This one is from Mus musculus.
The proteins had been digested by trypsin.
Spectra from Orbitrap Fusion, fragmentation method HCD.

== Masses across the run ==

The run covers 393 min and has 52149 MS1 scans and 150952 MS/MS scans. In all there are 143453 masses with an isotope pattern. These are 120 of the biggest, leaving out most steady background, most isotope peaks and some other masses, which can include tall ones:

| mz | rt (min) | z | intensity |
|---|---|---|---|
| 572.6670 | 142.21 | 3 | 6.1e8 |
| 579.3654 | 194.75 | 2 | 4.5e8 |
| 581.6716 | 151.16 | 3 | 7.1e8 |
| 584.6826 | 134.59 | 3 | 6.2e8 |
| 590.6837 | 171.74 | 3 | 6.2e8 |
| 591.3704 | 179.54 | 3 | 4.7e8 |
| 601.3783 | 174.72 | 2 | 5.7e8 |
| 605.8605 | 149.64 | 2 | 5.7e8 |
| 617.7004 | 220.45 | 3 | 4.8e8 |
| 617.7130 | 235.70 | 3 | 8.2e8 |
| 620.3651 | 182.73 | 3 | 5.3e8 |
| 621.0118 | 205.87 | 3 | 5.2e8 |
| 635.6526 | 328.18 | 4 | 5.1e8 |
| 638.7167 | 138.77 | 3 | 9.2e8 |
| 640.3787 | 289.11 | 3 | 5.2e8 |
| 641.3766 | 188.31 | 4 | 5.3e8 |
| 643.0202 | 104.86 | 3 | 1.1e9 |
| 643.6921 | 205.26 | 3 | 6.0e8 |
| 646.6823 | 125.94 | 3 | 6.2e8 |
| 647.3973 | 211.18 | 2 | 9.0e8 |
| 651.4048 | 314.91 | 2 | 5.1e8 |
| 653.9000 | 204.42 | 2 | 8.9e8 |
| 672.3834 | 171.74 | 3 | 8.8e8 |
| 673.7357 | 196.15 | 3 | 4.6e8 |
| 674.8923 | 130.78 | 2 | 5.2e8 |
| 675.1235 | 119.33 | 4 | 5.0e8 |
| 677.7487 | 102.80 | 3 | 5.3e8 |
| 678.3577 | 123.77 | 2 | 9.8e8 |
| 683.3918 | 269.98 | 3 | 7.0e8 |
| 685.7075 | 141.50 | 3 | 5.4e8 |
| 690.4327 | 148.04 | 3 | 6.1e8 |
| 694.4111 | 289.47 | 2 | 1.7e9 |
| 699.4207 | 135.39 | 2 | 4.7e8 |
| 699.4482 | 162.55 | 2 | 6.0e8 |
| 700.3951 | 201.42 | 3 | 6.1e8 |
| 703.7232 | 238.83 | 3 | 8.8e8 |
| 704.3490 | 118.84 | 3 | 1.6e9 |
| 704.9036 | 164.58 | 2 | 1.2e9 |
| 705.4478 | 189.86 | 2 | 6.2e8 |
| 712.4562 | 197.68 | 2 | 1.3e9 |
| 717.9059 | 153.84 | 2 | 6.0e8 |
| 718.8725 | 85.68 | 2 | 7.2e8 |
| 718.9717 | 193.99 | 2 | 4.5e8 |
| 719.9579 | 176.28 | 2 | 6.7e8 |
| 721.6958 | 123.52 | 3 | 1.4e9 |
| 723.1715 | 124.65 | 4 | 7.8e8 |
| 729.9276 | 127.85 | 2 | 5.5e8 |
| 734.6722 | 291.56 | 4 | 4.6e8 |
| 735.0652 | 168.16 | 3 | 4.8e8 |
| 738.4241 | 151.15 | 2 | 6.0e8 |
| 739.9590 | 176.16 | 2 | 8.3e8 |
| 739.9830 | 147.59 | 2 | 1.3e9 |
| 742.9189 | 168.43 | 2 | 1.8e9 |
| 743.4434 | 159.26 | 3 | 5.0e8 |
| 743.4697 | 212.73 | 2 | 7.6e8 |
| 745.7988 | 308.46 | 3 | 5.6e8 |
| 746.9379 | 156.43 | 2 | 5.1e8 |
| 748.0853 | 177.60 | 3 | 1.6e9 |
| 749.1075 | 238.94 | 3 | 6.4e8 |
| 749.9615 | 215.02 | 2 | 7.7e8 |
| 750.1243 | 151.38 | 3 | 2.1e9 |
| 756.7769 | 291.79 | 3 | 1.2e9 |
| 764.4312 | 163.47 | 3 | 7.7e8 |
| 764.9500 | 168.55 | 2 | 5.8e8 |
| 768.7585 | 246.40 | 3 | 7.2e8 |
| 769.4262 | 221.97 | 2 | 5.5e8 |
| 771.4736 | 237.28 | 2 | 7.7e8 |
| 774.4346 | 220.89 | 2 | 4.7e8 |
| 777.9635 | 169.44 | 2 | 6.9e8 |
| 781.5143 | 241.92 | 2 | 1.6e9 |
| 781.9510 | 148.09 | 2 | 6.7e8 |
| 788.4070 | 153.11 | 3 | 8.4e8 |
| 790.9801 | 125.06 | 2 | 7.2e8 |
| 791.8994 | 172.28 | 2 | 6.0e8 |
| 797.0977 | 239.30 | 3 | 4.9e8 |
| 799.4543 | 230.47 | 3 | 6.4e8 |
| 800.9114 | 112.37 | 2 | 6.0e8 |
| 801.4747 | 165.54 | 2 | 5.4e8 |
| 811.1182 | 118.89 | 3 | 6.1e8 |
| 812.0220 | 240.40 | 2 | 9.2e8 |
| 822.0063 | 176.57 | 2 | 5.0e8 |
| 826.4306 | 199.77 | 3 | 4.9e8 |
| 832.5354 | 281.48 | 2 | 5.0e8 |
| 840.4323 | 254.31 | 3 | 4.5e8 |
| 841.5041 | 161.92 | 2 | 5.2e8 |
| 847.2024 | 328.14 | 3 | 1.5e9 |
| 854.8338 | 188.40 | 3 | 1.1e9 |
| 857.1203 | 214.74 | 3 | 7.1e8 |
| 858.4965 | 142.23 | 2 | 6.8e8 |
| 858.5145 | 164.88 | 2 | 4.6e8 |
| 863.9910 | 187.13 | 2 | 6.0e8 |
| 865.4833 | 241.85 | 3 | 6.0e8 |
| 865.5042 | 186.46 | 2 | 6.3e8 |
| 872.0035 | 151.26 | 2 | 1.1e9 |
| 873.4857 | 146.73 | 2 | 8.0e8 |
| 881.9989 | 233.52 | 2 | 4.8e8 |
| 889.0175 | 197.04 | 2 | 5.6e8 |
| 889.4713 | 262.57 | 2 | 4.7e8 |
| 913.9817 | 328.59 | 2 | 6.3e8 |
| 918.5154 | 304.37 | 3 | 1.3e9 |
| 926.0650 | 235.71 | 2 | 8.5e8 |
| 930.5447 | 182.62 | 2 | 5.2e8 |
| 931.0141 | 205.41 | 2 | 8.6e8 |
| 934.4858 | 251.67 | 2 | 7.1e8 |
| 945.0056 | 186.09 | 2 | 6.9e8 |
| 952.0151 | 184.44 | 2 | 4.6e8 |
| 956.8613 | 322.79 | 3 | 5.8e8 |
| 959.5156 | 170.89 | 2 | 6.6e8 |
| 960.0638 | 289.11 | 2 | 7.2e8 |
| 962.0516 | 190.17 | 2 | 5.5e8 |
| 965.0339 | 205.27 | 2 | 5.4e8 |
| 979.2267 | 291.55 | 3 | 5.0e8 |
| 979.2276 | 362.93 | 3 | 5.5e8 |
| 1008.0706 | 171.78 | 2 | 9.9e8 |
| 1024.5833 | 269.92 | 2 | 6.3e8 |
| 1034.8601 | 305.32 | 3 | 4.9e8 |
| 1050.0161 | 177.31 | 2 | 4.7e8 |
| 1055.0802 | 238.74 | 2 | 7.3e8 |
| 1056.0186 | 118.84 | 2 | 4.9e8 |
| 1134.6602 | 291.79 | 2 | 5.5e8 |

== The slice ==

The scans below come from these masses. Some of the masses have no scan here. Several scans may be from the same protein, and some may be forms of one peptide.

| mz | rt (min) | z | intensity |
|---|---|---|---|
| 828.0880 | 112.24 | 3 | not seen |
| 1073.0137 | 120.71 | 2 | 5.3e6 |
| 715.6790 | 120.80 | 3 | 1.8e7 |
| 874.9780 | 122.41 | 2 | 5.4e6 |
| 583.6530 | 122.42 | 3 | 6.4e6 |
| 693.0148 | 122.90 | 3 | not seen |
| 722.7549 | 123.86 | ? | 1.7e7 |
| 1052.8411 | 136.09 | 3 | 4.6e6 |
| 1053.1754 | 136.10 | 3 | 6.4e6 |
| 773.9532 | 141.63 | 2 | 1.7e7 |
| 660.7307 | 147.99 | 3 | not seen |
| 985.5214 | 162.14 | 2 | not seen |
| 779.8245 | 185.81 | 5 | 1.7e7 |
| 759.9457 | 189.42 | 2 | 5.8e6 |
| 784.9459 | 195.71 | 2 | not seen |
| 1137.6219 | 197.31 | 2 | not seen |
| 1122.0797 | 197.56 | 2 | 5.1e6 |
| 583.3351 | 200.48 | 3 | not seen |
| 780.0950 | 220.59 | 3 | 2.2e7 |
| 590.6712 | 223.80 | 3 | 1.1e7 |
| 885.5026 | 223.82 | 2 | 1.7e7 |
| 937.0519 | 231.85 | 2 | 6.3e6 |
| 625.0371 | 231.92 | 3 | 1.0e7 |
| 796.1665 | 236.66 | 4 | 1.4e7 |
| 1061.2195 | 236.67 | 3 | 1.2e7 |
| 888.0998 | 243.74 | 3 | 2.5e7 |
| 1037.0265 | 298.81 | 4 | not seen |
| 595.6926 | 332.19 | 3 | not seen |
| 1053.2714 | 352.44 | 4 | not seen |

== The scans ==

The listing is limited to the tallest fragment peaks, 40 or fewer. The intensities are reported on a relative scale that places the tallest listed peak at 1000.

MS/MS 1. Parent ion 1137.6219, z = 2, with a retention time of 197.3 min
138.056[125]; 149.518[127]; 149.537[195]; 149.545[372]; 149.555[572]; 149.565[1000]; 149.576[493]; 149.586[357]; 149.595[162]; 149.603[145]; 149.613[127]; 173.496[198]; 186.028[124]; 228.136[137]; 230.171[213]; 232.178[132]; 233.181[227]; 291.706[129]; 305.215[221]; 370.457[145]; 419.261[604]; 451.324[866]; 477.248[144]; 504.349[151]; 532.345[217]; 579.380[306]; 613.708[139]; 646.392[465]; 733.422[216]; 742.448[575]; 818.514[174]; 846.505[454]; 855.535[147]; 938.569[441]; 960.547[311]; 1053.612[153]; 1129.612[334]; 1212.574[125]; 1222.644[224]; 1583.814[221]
Candidate sequences:
1) [TMTpro]-NINSINFDNPVYQK[TMTpro]: very high
Source protein: Low-density lipoprotein receptor (Ldlr, P35951)
Fragment annotation:
451.324,y_1
579.380,y_2
742.448,y_3
938.569,y_5
419.261,b_1
532.345,b_2
646.392,b_3
733.422,b_4
846.505,b_5
960.547,b_6
1222.644,b_8
504.349,a_2
818.514,a_5
228.136,int. IN
305.215,whole tag

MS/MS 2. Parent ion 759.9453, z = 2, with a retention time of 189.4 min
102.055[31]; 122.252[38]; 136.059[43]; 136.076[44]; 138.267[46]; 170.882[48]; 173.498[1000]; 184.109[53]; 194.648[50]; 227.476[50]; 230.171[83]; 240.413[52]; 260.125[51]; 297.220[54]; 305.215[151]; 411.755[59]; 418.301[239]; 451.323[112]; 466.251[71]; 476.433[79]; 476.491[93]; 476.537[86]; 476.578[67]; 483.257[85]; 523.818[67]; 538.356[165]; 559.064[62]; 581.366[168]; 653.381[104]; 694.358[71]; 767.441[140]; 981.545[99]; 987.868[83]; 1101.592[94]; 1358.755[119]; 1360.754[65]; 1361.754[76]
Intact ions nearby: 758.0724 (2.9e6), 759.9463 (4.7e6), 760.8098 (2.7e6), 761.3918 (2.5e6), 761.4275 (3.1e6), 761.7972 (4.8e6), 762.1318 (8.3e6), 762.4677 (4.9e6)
Candidate sequences:
1) [TMTpro]-LYWVDSK[TMTpro]: very high
Source protein: Low-density lipoprotein receptor (Ldlr, P35951) (or a close relative)
Fragment annotation:
451.323,y_1
538.356,y_2
653.381,y_3
1101.592,y_6
418.301,b_1
581.366,b_2
767.441,b_3
981.545,b_5
136.076,imm Y
305.215,whole tag

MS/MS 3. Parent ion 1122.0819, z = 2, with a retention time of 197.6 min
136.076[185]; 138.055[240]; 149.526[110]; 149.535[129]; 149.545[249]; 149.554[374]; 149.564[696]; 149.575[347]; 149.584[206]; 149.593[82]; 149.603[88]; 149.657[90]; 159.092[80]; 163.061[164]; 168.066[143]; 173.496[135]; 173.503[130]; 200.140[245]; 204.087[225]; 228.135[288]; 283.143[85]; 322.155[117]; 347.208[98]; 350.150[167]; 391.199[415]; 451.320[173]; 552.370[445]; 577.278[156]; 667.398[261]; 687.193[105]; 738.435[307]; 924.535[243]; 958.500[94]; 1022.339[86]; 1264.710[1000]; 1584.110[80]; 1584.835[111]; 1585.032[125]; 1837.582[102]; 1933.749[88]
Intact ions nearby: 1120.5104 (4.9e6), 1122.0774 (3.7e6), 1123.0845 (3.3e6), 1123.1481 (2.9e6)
Candidate sequences:
1) NIYWTDSVPGSVSVADTK[TMTpro]: very high
Source protein: Low-density lipoprotein receptor (Ldlr, P35951)
Fragment annotation:
451.320,y_1
552.370,y_2
667.398,y_3
738.435,y_4
924.535,y_6
1264.710,y_10
228.135,b_2
391.199,b_3
577.278,b_4
200.140,a_2
322.155,int. YW-CO
350.150,int. YW
136.076,imm Y
159.092,imm W

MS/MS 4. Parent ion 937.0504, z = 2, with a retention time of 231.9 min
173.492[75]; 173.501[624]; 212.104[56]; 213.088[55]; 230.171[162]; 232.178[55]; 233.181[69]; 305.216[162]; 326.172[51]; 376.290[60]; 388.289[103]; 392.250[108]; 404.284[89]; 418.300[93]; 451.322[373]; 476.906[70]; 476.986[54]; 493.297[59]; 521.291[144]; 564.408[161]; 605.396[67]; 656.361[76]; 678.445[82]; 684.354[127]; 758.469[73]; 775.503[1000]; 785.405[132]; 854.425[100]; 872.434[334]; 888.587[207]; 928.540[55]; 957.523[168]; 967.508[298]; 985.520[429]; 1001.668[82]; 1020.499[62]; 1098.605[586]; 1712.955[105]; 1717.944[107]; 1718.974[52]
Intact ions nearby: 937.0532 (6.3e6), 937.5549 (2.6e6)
Candidate sequences:
1) [TMTpro]-SEYTSLLPNLK[TMTpro]: very high
Source protein: Low-density lipoprotein receptor (Ldlr, P35951)
Fragment annotation:
451.322,y_1
564.408,y_2
678.445,y_3
775.503,y_4
888.587,y_5
1001.668,y_6
392.250,b_1
521.291,b_2
684.354,b_3
785.405,b_4
872.434,b_5
985.520,b_6
1098.605,b_7
758.469,y_4-NH3
854.425,b_5-H2O
967.508,b_6-H2O
493.297,a_2
656.361,a_3
957.523,a_6
928.540,p-NH3^2
212.104,int. PN
305.216,whole tag

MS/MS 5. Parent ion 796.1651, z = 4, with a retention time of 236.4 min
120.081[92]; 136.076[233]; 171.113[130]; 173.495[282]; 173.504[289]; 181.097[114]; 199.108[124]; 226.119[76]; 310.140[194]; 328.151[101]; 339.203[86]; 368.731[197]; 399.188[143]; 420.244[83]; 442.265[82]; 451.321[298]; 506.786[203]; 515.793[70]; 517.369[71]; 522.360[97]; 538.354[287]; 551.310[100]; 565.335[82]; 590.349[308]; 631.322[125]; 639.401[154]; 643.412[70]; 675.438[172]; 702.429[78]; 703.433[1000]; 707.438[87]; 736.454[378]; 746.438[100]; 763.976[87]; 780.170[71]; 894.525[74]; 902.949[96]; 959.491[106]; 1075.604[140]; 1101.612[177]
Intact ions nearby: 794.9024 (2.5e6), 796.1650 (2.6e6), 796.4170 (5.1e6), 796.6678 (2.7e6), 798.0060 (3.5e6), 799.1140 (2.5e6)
Candidate sequences:
1) [TMTpro]-DLGLPTEAYISVEEVHDDGTPTSK[TMTpro]: very high
Source protein: 26S proteasome non-ATPase regulatory subunit 7 (Psmd7, P26516)
Fragment annotation:
451.321,y_1
538.354,y_2
639.401,y_3
736.454,y_4
368.731,y_4^2
894.525,y_6
631.322,y_9^2
902.949,y_14^2
959.491,y_15^2
420.244,b_1
590.349,b_3
703.433,b_4
1101.612,b_8
675.438,a_4
171.113,int. LG
181.097,int. PT-H2O
199.108,int. PT
310.140,int. PTE-H2O
328.151,int. PTE
399.188,int. PTEA
136.076,imm Y

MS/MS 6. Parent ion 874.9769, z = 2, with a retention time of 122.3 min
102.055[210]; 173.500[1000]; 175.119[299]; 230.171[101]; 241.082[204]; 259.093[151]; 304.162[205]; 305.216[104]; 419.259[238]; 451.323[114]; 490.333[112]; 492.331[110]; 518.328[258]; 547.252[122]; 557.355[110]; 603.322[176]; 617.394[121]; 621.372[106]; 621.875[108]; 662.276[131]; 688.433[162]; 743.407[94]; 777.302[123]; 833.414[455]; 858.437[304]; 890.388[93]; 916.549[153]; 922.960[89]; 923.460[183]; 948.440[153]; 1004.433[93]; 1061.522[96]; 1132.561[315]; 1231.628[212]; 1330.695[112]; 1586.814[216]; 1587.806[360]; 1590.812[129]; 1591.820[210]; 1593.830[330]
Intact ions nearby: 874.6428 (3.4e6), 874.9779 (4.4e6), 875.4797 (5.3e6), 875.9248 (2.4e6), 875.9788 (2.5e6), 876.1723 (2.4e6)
Candidate sequences:
1) [TMTpro]-NVVALDTEVTNNR: very high
Source protein: Low-density lipoprotein receptor (Ldlr, P35951)
Fragment annotation:
175.119,y_1
603.322,y_5
833.414,y_7
948.440,y_8
1061.522,y_9
1132.561,y_10
1231.628,y_11
1330.695,y_12
419.259,b_1
518.328,b_2
617.394,b_3
688.433,b_4
916.549,b_6
490.333,a_2
102.055,imm E
305.216,whole tag

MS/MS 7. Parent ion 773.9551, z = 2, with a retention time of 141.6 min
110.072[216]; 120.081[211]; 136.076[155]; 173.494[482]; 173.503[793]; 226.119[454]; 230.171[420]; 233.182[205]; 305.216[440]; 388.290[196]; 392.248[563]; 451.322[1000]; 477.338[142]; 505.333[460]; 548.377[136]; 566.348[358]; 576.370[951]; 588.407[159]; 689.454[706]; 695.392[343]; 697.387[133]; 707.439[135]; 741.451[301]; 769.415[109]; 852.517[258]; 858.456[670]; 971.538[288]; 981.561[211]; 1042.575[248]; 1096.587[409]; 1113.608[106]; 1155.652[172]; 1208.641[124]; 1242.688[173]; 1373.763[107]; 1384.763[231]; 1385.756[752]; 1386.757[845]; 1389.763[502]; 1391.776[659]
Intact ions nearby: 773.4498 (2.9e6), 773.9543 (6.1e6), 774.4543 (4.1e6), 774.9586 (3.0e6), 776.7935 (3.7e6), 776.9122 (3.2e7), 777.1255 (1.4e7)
Candidate sequences:
1) [TMTpro]-SLAIYEDK[TMTpro]: very high
Source protein: Low-density lipoprotein receptor (Ldlr, P35951)
Fragment annotation:
451.322,y_1
566.348,y_2
695.392,y_3
858.456,y_4
971.538,y_5
1042.575,y_6
1155.652,y_7
392.248,b_1
505.333,b_2
576.370,b_3
689.454,b_4
852.517,b_5
981.561,b_6
1096.587,b_7
477.338,a_2
548.377,a_3
136.076,imm Y
305.216,whole tag

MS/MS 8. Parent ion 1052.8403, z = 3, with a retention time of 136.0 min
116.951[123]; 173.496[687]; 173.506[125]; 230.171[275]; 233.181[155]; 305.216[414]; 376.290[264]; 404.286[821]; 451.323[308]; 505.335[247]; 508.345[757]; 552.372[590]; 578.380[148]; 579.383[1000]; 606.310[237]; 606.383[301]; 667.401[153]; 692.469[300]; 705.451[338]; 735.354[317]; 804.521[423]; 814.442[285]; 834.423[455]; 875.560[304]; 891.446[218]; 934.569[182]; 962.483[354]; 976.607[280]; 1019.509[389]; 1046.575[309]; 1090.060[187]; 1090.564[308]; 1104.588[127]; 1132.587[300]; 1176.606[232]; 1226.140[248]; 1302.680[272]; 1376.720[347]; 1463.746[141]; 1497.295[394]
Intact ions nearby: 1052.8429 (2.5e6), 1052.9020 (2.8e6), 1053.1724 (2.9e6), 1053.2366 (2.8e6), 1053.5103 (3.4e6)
Candidate sequences:
1) [TMTpro]-EGDEVGAGITDDNEDENSANQIAGK[TMTpro]: very high
Source protein: Integrator complex subunit 14 (Ints14, Q8R3P6)
Fragment annotation:
451.323,y_1
508.345,y_2
579.383,y_3
692.469,y_4
934.569,y_6
606.310,b_3
735.354,b_4
834.423,b_5
891.446,b_6
962.483,b_7
1019.509,b_8
1132.587,b_9
1104.588,a_9
305.216,whole tag
Probable co-eluting peptide: [TMTpro]-VTTVVATPGQGPDRPQEVSYTDTK[TMTpro], 3+, precursor 1052.23. Ions: b_2 505.335, y_2 552.372, b_3 606.383, y_3 667.401, b_4 705.451, b_5 804.521, b_6 875.560, b_7 976.607

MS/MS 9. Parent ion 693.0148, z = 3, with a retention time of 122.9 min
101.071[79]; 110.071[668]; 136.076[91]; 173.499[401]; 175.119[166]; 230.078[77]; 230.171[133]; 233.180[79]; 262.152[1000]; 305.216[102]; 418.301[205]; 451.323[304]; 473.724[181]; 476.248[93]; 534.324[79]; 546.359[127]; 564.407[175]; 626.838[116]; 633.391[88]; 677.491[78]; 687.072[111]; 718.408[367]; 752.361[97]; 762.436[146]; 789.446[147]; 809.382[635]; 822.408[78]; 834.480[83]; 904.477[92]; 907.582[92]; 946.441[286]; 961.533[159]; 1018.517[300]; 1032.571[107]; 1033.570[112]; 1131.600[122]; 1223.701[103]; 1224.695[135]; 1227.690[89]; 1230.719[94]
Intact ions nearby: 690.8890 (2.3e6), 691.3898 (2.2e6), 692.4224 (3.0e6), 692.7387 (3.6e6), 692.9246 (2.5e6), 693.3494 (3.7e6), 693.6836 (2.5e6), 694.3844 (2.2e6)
Candidate sequences:
1) [TMTpro]-LQGDAN[Deamidated]NLHGFEVDSR: moderate
2) [TMTpro]-LQGDANN[Deamidated]LHGFEVDSR: very low
Source protein: DNA-directed RNA polymerases I, II, and III subunit RPABC3 (Polr2h, Q923G2)
Fragment annotation, taking the likeliest candidate:
175.119,y_1
262.152,y_2
476.248,y_4
752.361,y_6
809.382,y_7
946.441,y_8
473.724,y_8^2
418.301,b_1
546.359,b_2
718.408,b_4
789.446,b_5
904.477,b_6
1018.517,b_7
1131.600,b_8
230.078,int. N[Deamidated]N
101.071,imm Q
110.071,imm H
305.216,whole tag

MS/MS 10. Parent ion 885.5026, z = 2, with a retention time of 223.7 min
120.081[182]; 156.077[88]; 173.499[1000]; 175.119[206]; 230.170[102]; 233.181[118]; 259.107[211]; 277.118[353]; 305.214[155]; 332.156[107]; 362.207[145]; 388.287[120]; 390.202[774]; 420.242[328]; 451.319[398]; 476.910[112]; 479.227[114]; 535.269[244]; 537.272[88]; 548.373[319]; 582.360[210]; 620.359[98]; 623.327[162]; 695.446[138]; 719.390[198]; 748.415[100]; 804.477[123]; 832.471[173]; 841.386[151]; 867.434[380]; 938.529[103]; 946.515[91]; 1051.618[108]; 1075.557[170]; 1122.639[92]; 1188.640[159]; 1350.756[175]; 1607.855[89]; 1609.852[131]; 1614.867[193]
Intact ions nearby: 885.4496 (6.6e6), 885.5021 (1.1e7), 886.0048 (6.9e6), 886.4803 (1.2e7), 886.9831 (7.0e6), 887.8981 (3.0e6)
Candidate sequences:
1) [TMTpro]-N[Deamidated]DIAINELMK[TMTpro]: very high
Source protein: 26S proteasome non-ATPase regulatory subunit 7 (Psmd7, P26516)
Fragment annotation:
451.319,y_1
582.360,y_2
695.446,y_3
938.529,y_5
1051.618,y_6
1122.639,y_7
1350.756,y_9
420.242,b_1
535.269,b_2
719.390,b_4
832.471,b_5
946.515,b_6
1075.557,b_7
1188.640,b_8
620.359,a_3
804.477,a_5
305.214,whole tag

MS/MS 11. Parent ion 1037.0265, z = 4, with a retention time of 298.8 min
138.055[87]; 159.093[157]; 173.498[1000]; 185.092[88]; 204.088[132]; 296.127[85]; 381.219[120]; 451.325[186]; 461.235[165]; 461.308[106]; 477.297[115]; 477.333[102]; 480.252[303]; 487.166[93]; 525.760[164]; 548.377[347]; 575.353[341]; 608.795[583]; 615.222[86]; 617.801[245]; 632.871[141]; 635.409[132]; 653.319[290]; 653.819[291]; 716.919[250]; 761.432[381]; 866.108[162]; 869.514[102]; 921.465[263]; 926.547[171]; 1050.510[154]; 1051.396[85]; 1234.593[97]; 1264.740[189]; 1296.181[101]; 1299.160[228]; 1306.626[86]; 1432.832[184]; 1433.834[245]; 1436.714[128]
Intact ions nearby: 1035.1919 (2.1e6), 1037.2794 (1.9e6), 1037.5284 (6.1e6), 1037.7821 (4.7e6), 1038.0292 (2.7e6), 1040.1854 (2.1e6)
Candidate sequences:
1) [TMTpro]-GVNWC[Carbamidomethyl]ETTALLPN[Deamidated]GGC[Carbamidomethyl]QYLC[Carbamidomethyl]LPAPQIGPHSPK[TMTpro]: moderate
Source protein: Low-density lipoprotein receptor (Ldlr, P35951), if the peptide is right
Fragment annotation:
451.325,y_1
548.377,y_2
635.409,y_3
869.514,y_5
926.547,y_6
1264.740,y_9
632.871,y_9^2
1432.832,y_11
716.919,y_11^2
866.108,y_21^3
461.308,b_2
575.353,b_3
761.432,b_4
921.465,b_5
1050.510,b_6
1436.714,b_10
1234.593,b_8-H2O
1306.626,b_9-NH3
185.092,int. SP
487.166,int. PN[Deamidated]GGC[Carbamidomethyl]
615.222,int. PN[Deamidated]GGC[Carbamidomethyl]Q
159.093,imm W
1433.834,y_11+i

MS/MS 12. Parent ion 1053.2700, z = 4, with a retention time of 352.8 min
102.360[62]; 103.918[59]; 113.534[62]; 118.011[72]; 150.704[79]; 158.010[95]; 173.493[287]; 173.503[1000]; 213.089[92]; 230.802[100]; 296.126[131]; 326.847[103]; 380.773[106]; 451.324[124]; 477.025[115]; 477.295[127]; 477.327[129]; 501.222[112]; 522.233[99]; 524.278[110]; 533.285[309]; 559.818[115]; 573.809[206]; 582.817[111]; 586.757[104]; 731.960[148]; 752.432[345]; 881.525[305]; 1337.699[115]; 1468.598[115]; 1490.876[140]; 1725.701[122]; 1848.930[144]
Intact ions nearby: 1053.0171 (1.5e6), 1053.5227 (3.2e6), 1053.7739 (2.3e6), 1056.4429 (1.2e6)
Candidate sequences: unidentified

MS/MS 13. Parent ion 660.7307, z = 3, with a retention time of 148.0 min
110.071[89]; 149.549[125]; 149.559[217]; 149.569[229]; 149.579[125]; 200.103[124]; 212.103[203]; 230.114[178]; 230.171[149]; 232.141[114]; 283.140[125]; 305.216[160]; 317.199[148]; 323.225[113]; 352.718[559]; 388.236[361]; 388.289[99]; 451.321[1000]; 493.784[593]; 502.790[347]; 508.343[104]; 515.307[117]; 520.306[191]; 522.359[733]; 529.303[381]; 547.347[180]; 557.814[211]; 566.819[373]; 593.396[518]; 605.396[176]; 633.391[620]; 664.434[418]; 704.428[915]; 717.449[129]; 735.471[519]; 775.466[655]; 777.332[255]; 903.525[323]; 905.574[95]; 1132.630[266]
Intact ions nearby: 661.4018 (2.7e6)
Candidate sequences:
1) [TMTpro]-GTGIAAQTAGIAAAAK[TMTpro]: very high
Source protein: Small ribosomal subunit protein uS11m (Mrps11, Q9DCA2)
Fragment annotation:
451.321,y_1
522.359,y_2
593.396,y_3
664.434,y_4
735.471,y_5
905.574,y_7
520.306,b_3
633.391,b_4
704.428,b_5
775.466,b_6
903.525,b_7
1132.630,b_10
605.396,a_4
200.103,int. AQ
212.103,int. QT-H2O
230.114,int. QT
305.216,whole tag

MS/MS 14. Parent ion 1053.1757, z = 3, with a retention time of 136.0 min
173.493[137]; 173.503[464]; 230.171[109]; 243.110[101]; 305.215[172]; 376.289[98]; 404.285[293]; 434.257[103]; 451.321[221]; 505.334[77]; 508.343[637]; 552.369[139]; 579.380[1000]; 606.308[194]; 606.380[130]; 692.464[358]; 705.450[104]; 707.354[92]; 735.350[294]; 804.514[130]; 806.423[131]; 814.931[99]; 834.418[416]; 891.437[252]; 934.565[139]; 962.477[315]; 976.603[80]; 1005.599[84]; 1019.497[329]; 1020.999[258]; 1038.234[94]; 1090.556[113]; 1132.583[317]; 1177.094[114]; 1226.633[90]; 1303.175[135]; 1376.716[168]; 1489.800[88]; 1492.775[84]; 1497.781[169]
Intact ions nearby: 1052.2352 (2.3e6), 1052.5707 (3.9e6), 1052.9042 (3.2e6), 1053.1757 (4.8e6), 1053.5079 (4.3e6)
Candidate sequences:
1) [TMTpro]-EGDEVGAGITDDNEDENSANQIAGK[TMTpro] picked at isotope +1: high
Source protein: Integrator complex subunit 14 (Ints14, Q8R3P6)
Fragment annotation:
451.321,y_1
508.343,y_2
579.380,y_3
692.464,y_4
934.565,y_6
1005.599,y_7
434.257,b_1
606.308,b_3
735.350,b_4
834.418,b_5
891.437,b_6
962.477,b_7
1019.497,b_8
1132.583,b_9
707.354,a_4
806.423,a_5
243.110,int. NQ
305.215,whole tag

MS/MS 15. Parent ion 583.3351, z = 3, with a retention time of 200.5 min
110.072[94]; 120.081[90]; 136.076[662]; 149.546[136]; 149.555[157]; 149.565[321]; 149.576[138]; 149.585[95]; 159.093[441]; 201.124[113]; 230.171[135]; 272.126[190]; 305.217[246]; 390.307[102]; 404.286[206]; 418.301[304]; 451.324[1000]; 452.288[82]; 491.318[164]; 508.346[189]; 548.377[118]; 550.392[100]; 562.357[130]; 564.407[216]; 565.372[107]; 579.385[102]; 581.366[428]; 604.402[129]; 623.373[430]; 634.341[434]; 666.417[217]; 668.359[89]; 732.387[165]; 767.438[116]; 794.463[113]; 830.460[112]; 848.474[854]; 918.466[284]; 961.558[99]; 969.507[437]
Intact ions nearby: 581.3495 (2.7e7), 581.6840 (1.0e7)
Candidate sequences:
1) [TMTpro]-IYWSDLSQK[TMTpro]: very high
Source protein: Low-density lipoprotein receptor (Ldlr, P35951)
Fragment annotation:
451.324,y_1
579.385,y_2
666.417,y_3
418.301,b_1
581.366,b_2
969.507,b_5
562.357,y_2-NH3
390.307,a_1
201.124,int. LS
136.076,imm Y
159.093,imm W
305.217,whole tag

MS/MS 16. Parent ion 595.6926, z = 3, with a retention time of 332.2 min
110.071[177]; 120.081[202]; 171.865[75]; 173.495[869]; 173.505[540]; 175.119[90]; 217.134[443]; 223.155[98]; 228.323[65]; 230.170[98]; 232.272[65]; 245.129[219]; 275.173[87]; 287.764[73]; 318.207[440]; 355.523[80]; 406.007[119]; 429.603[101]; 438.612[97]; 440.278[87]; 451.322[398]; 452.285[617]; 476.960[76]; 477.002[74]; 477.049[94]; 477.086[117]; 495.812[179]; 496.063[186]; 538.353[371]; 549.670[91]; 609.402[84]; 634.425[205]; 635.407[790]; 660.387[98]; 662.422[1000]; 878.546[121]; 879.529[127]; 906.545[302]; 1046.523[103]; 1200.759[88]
Candidate sequences:
1) [TMTpro]-FPLPFPFPSK[TMTpro]: very high
Source protein: Integrator complex subunit 14 (Ints14, Q8R3P6)
Fragment annotation:
451.322,y_1
538.353,y_2
635.407,y_3
318.207,y_3^2
879.529,y_5
452.285,b_1
662.422,b_3
906.545,b_5
634.425,a_3
878.546,a_5
217.134,int. PF-CO
245.129,int. PF
120.081,imm F

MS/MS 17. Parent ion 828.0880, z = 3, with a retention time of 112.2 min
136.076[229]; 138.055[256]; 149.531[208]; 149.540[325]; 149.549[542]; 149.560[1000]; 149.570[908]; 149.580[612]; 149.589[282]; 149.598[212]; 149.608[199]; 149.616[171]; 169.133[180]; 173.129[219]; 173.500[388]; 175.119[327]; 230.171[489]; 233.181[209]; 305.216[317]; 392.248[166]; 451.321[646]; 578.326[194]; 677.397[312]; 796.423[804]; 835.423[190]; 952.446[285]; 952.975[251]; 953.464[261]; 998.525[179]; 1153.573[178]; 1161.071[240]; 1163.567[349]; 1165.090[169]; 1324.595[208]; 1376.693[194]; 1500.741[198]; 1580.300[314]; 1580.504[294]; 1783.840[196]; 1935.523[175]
Candidate sequences:
1) [TMTpro]-SWVC[Carbamidomethyl]DGEADC[Carbamidomethyl]K[TMTpro]DK[TMTpro]: very high
Source protein: Low-density lipoprotein receptor (Ldlr, P35951)
Fragment annotation:
451.321,y_1
952.975,y_11^2
392.248,b_1
578.326,b_2
677.397,b_3
1324.595,b_9
305.216,whole tag

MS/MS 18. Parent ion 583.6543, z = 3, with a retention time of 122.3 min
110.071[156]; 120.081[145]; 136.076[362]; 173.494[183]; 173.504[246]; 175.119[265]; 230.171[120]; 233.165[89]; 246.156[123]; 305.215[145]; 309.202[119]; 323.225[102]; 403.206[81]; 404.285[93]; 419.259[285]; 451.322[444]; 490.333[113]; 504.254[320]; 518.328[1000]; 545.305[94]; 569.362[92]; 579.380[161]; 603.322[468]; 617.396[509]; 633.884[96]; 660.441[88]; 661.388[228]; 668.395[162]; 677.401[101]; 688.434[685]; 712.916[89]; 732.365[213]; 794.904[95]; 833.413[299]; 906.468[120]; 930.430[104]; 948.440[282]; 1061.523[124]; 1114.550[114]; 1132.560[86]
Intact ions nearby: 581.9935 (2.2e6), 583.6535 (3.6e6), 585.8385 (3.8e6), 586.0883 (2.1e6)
Same neutral mass as scan 6, in a different charge state and at about the same time. The peaks in common include scan 6's b_3, b_4, y_1, y_5, y_7, y_8, y_9 and y_10.
Candidate sequences:
1) [TMTpro]-NVVALDTEVTNNR: very high
Source protein: Low-density lipoprotein receptor (Ldlr, P35951)
Fragment annotation:
175.119,y_1
403.206,y_3
504.254,y_4
603.322,y_5
732.365,y_6
833.413,y_7
948.440,y_8
1061.523,y_9
1132.560,y_10
419.259,b_1
518.328,b_2
617.396,b_3
688.434,b_4
930.430,y_8-H2O
1114.550,y_10-H2O
490.333,a_2
660.441,a_4
305.215,whole tag

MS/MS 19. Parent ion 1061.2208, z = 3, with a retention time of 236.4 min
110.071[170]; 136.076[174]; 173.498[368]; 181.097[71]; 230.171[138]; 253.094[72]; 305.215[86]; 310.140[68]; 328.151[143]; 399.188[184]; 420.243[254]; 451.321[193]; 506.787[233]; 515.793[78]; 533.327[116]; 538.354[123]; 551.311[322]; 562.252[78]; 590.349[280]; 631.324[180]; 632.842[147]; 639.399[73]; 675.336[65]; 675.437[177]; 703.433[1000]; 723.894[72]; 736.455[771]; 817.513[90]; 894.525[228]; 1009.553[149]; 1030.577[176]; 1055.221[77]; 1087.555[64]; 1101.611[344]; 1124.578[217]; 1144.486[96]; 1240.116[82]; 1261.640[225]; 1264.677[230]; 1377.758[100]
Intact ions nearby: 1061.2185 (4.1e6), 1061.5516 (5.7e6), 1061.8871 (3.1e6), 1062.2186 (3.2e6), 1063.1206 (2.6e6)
The same neutral mass as scan 5, at another charge and at about the same time. Shared peaks include that scan's b_4, b_8, y_1, y_2, y_3, y_4, y_6 and y_9^2.
Candidate sequences:
1) [TMTpro]-DLGLPTEAYISVEEVHDDGTPTSK[TMTpro]: very high
Source protein: 26S proteasome non-ATPase regulatory subunit 7 (Psmd7, P26516)
Fragment annotation:
451.321,y_1
538.354,y_2
639.399,y_3
736.455,y_4
894.525,y_6
1009.553,y_7
1124.578,y_8
1261.640,y_9
631.324,y_9^2
1240.116,y_20^2
420.243,b_1
533.327,b_2
590.349,b_3
703.433,b_4
1030.577,b_7
1101.611,b_8
1264.677,b_9
1377.758,b_10
675.437,a_4
1055.221,p-H2O^3
253.094,int. HD
310.140,int. PTE-H2O
328.151,int. PTE
399.188,int. PTEA
562.252,int. PTEAY
675.336,int. PTEAYI
110.071,imm H
136.076,imm Y
305.215,whole tag

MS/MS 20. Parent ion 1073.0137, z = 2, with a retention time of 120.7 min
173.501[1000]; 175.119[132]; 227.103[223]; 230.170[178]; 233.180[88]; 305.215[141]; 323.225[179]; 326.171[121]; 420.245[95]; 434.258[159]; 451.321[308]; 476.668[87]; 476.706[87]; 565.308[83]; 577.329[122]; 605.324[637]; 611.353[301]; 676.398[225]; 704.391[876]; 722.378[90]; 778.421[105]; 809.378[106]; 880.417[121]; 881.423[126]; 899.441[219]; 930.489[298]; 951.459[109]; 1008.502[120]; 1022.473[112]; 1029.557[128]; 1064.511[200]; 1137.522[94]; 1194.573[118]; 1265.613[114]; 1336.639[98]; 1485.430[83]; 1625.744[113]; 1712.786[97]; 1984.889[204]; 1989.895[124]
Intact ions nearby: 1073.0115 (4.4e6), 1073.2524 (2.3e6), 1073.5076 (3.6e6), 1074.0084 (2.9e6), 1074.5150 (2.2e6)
Candidate sequences:
1) [TMTpro]-ESGC[Carbamidomethyl]AAAGETEAAAATAFR: high
Source protein: Protein FAM177A1 (Fam177a1, Q8BR63)
Fragment annotation:
175.119,y_1
565.308,y_5
778.421,y_8
1008.502,y_10
1194.573,y_12
1265.613,y_13
1336.639,y_14
434.258,b_1
809.378,b_5
880.417,b_6
951.459,b_7
1137.522,b_9
1064.511,p-NH3^2
305.215,whole tag
881.423,b_6+i

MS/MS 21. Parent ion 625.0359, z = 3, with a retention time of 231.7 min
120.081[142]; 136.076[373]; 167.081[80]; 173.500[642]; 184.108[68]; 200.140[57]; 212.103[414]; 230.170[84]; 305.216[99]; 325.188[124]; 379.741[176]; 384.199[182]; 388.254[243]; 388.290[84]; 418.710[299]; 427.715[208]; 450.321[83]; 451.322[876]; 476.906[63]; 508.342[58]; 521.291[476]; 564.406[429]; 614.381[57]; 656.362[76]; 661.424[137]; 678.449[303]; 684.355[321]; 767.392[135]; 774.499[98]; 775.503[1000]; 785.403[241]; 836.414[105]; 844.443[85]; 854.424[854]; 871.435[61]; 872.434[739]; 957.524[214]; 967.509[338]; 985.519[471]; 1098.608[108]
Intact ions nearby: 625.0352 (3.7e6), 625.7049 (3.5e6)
Same neutral mass as scan 4, in a different charge state and at about the same time. The peaks in common include that scan's b_4, b_5, b_6, b_7, y_1, y_2, y_3 and y_4.
Candidate sequences:
1) [TMTpro]-SEYTSLLPNLK[TMTpro]: very high
Source protein: Low-density lipoprotein receptor (Ldlr, P35951)
Fragment annotation:
451.322,y_1
564.406,y_2
678.449,y_3
775.503,y_4
388.254,y_4^2
521.291,b_2
684.355,b_3
785.403,b_4
872.434,b_5
985.519,b_6
1098.608,b_7
661.424,y_3-NH3
379.741,y_4-NH3^2
767.392,b_4-H2O
854.424,b_5-H2O
967.509,b_6-H2O
656.362,a_3
844.443,a_5
957.524,a_6
184.108,int. PN-CO
212.103,int. PN
325.188,int. LPN
136.076,imm Y
305.216,whole tag

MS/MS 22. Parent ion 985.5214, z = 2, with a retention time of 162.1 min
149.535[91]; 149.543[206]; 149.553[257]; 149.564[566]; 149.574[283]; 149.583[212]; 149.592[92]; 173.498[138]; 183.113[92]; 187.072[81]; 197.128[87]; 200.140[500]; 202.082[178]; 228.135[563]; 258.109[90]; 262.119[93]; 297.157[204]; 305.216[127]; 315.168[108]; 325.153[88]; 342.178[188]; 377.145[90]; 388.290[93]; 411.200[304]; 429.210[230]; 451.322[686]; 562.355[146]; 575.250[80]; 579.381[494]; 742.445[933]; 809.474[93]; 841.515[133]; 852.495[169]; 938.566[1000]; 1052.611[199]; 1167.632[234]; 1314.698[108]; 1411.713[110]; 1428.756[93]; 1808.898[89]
Compared with scan 1, this peptide measures about 304.20 Da lighter. Shared peaks include that scan's y_1, y_2, y_3 and y_5. Moved by the same mass: that scan's b_4 to 429.210.
Candidate sequences:
1) NINSINFDNPVYQK[TMTpro]: very high
Source protein: Low-density lipoprotein receptor (Ldlr, P35951)
Fragment annotation:
451.322,y_1
579.381,y_2
742.445,y_3
841.515,y_4
938.566,y_5
1052.611,y_6
1167.632,y_7
1314.698,y_8
1428.756,y_9
228.135,b_2
342.178,b_3
429.210,b_4
562.355,y_2-NH3
1411.713,y_9-NH3
325.153,b_3-NH3
411.200,b_4-H2O
200.140,a_2
197.128,int. PV
202.082,int. NS
262.119,int. NF
297.157,int. INS-H2O
315.168,int. INS
377.145,int. NFD
305.216,whole tag

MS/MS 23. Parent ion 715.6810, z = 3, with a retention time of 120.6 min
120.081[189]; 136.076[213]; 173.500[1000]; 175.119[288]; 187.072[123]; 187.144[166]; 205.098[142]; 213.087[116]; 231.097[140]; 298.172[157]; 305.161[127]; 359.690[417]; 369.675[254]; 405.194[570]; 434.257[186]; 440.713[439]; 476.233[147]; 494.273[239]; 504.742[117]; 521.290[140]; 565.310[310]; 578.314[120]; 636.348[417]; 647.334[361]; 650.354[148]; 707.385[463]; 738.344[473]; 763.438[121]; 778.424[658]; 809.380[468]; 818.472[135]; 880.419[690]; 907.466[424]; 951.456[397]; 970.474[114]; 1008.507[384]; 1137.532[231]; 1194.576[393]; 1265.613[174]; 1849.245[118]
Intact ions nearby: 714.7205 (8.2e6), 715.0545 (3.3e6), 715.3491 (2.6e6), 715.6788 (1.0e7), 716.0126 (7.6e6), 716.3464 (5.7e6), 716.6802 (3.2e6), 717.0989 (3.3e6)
Same neutral mass as scan 20, in a different charge state and at about the same time. Shared peaks include that scan's b_6, b_7, y_1, y_5, y_8, y_10, y_12 and y_13.
Candidate sequences:
1) [TMTpro]-ESGC[Carbamidomethyl]AAAGETEAAAATAFR: very high
Source protein: Protein FAM177A1 (Fam177a1, Q8BR63)
Fragment annotation:
175.119,y_1
494.273,y_4
565.310,y_5
636.348,y_6
707.385,y_7
778.424,y_8
907.466,y_9
1008.507,y_10
1194.576,y_12
1265.613,y_13
434.257,b_1
521.290,b_2
578.314,b_3
738.344,b_4
809.380,b_5
880.419,b_6
951.456,b_7
305.161,y_2-NH3
187.072,int. GE
213.087,int. ET-H2O
231.097,int. ET
120.081,imm F

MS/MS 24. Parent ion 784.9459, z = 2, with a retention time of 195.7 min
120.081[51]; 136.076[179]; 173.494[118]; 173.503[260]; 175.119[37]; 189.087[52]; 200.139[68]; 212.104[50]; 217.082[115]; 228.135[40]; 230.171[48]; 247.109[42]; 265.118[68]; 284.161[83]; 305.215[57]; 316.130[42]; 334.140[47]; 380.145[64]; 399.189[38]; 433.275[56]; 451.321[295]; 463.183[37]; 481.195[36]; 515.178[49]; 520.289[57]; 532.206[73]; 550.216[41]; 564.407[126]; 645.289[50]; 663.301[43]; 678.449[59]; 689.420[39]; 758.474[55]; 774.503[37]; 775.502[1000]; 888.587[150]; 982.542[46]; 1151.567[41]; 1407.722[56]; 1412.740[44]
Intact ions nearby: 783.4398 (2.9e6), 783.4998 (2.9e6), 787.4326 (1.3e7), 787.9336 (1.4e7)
Against scan 21, the neutral mass is about 304.21 Da lighter. Recurring here: that scan's y_1, y_2, y_3 and y_4. Moved by the same mass: scan 21's b_2 to 217.082, b_3 to 380.145, b_4 to 481.195.
Candidate sequences:
1) SEYTSLLPNLK[TMTpro]: very high
Source protein: Low-density lipoprotein receptor (Ldlr, P35951)
Fragment annotation:
451.321,y_1
564.407,y_2
678.449,y_3
775.502,y_4
888.587,y_5
217.082,b_2
380.145,b_3
481.195,b_4
758.474,y_4-NH3
463.183,b_4-H2O
550.216,b_5-H2O
663.301,b_6-H2O
189.087,a_2
200.139,int. NL-CO
212.104,int. PN
228.135,int. NL
247.109,int. YT-H2O
265.118,int. YT
136.076,imm Y
305.215,whole tag

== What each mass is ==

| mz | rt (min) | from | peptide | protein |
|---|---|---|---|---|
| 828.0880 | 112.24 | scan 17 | [TMTpro]-SWVC[Carbamidomethyl]DGEADC[Carbamidomethyl]K[TMTpro]DK[TMTpro] | Ldlr |
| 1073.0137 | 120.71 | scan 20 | [TMTpro]-ESGC[Carbamidomethyl]AAAGETEAAAATAFR | Fam177a1 |
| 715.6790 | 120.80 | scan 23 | [TMTpro]-ESGC[Carbamidomethyl]AAAGETEAAAATAFR | Fam177a1 |
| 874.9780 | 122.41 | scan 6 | [TMTpro]-NVVALDTEVTNNR | Ldlr |
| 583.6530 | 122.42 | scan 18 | [TMTpro]-NVVALDTEVTNNR | Ldlr |
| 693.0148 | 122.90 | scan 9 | [TMTpro]-LQGDAN[Deamidated]NLHGFEVDSR (site uncertain) | Polr2h |
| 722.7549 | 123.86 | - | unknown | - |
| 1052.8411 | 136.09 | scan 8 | [TMTpro]-EGDEVGAGITDDNEDENSANQIAGK[TMTpro] | Ints14 |
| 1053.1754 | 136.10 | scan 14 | [TMTpro]-EGDEVGAGITDDNEDENSANQIAGK[TMTpro] picked at isotope +1 | Ints14 |
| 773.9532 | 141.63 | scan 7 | [TMTpro]-SLAIYEDK[TMTpro] | Ldlr |
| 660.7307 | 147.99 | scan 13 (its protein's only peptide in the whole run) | [TMTpro]-GTGIAAQTAGIAAAAK[TMTpro] | Mrps11 (rests on one peptide) |
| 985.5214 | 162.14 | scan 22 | NINSINFDNPVYQK[TMTpro] | Ldlr |
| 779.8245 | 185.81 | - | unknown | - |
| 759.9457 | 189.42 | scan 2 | [TMTpro]-LYWVDSK[TMTpro] | Ldlr (or a close relative) |
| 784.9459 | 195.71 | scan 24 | SEYTSLLPNLK[TMTpro] | Ldlr |
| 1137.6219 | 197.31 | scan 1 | [TMTpro]-NINSINFDNPVYQK[TMTpro] | Ldlr |
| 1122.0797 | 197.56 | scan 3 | NIYWTDSVPGSVSVADTK[TMTpro] | Ldlr |
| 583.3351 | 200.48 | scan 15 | [TMTpro]-IYWSDLSQK[TMTpro] | Ldlr |
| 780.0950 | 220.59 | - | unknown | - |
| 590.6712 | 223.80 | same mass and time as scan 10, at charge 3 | [TMTpro]-N[Deamidated]DIAINELMK[TMTpro] | Psmd7 |
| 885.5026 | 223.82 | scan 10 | [TMTpro]-N[Deamidated]DIAINELMK[TMTpro] | Psmd7 |
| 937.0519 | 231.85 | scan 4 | [TMTpro]-SEYTSLLPNLK[TMTpro] | Ldlr |
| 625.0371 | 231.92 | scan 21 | [TMTpro]-SEYTSLLPNLK[TMTpro] | Ldlr |
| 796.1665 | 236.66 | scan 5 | [TMTpro]-DLGLPTEAYISVEEVHDDGTPTSK[TMTpro] | Psmd7 |
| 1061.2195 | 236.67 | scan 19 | [TMTpro]-DLGLPTEAYISVEEVHDDGTPTSK[TMTpro] | Psmd7 |
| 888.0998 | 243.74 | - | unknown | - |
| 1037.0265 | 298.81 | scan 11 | [TMTpro]-GVNWC[Carbamidomethyl]ETTALLPN[Deamidated]GGC[Carbamidomethyl]QYLC[Carbamidomethyl]LPAPQIGPHSPK[TMTpro] (uncertain) | Ldlr, if the peptide is right |
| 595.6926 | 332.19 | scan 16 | [TMTpro]-FPLPFPFPSK[TMTpro] | Ints14 |
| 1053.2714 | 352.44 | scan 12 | unknown | - |

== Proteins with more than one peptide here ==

- Scans 1, 2, 3, 4, 6, 7, 15, 17, 18, 21, 22 and 24: 8 peptides of Low-density lipoprotein receptor (Ldlr, P35951). These scans cover residues 214-226, 418-450, 487-504, 575-581, 610-617 and 819-832 of its 862 residues. 1 of the peptides could also come from a close relative. Scan 11 may belong here too.
- Scans 5, 10 and 19: 2 peptides of 26S proteasome non-ATPase regulatory subunit 7 (Psmd7, P26516). These scans cover residues 104-113 and 130-153 of its 321 residues.
- Scans 8, 14 and 16: 2 peptides of Integrator complex subunit 14 (Ints14, Q8R3P6). These scans cover residues 142-151 and 281-305 of its 515 residues.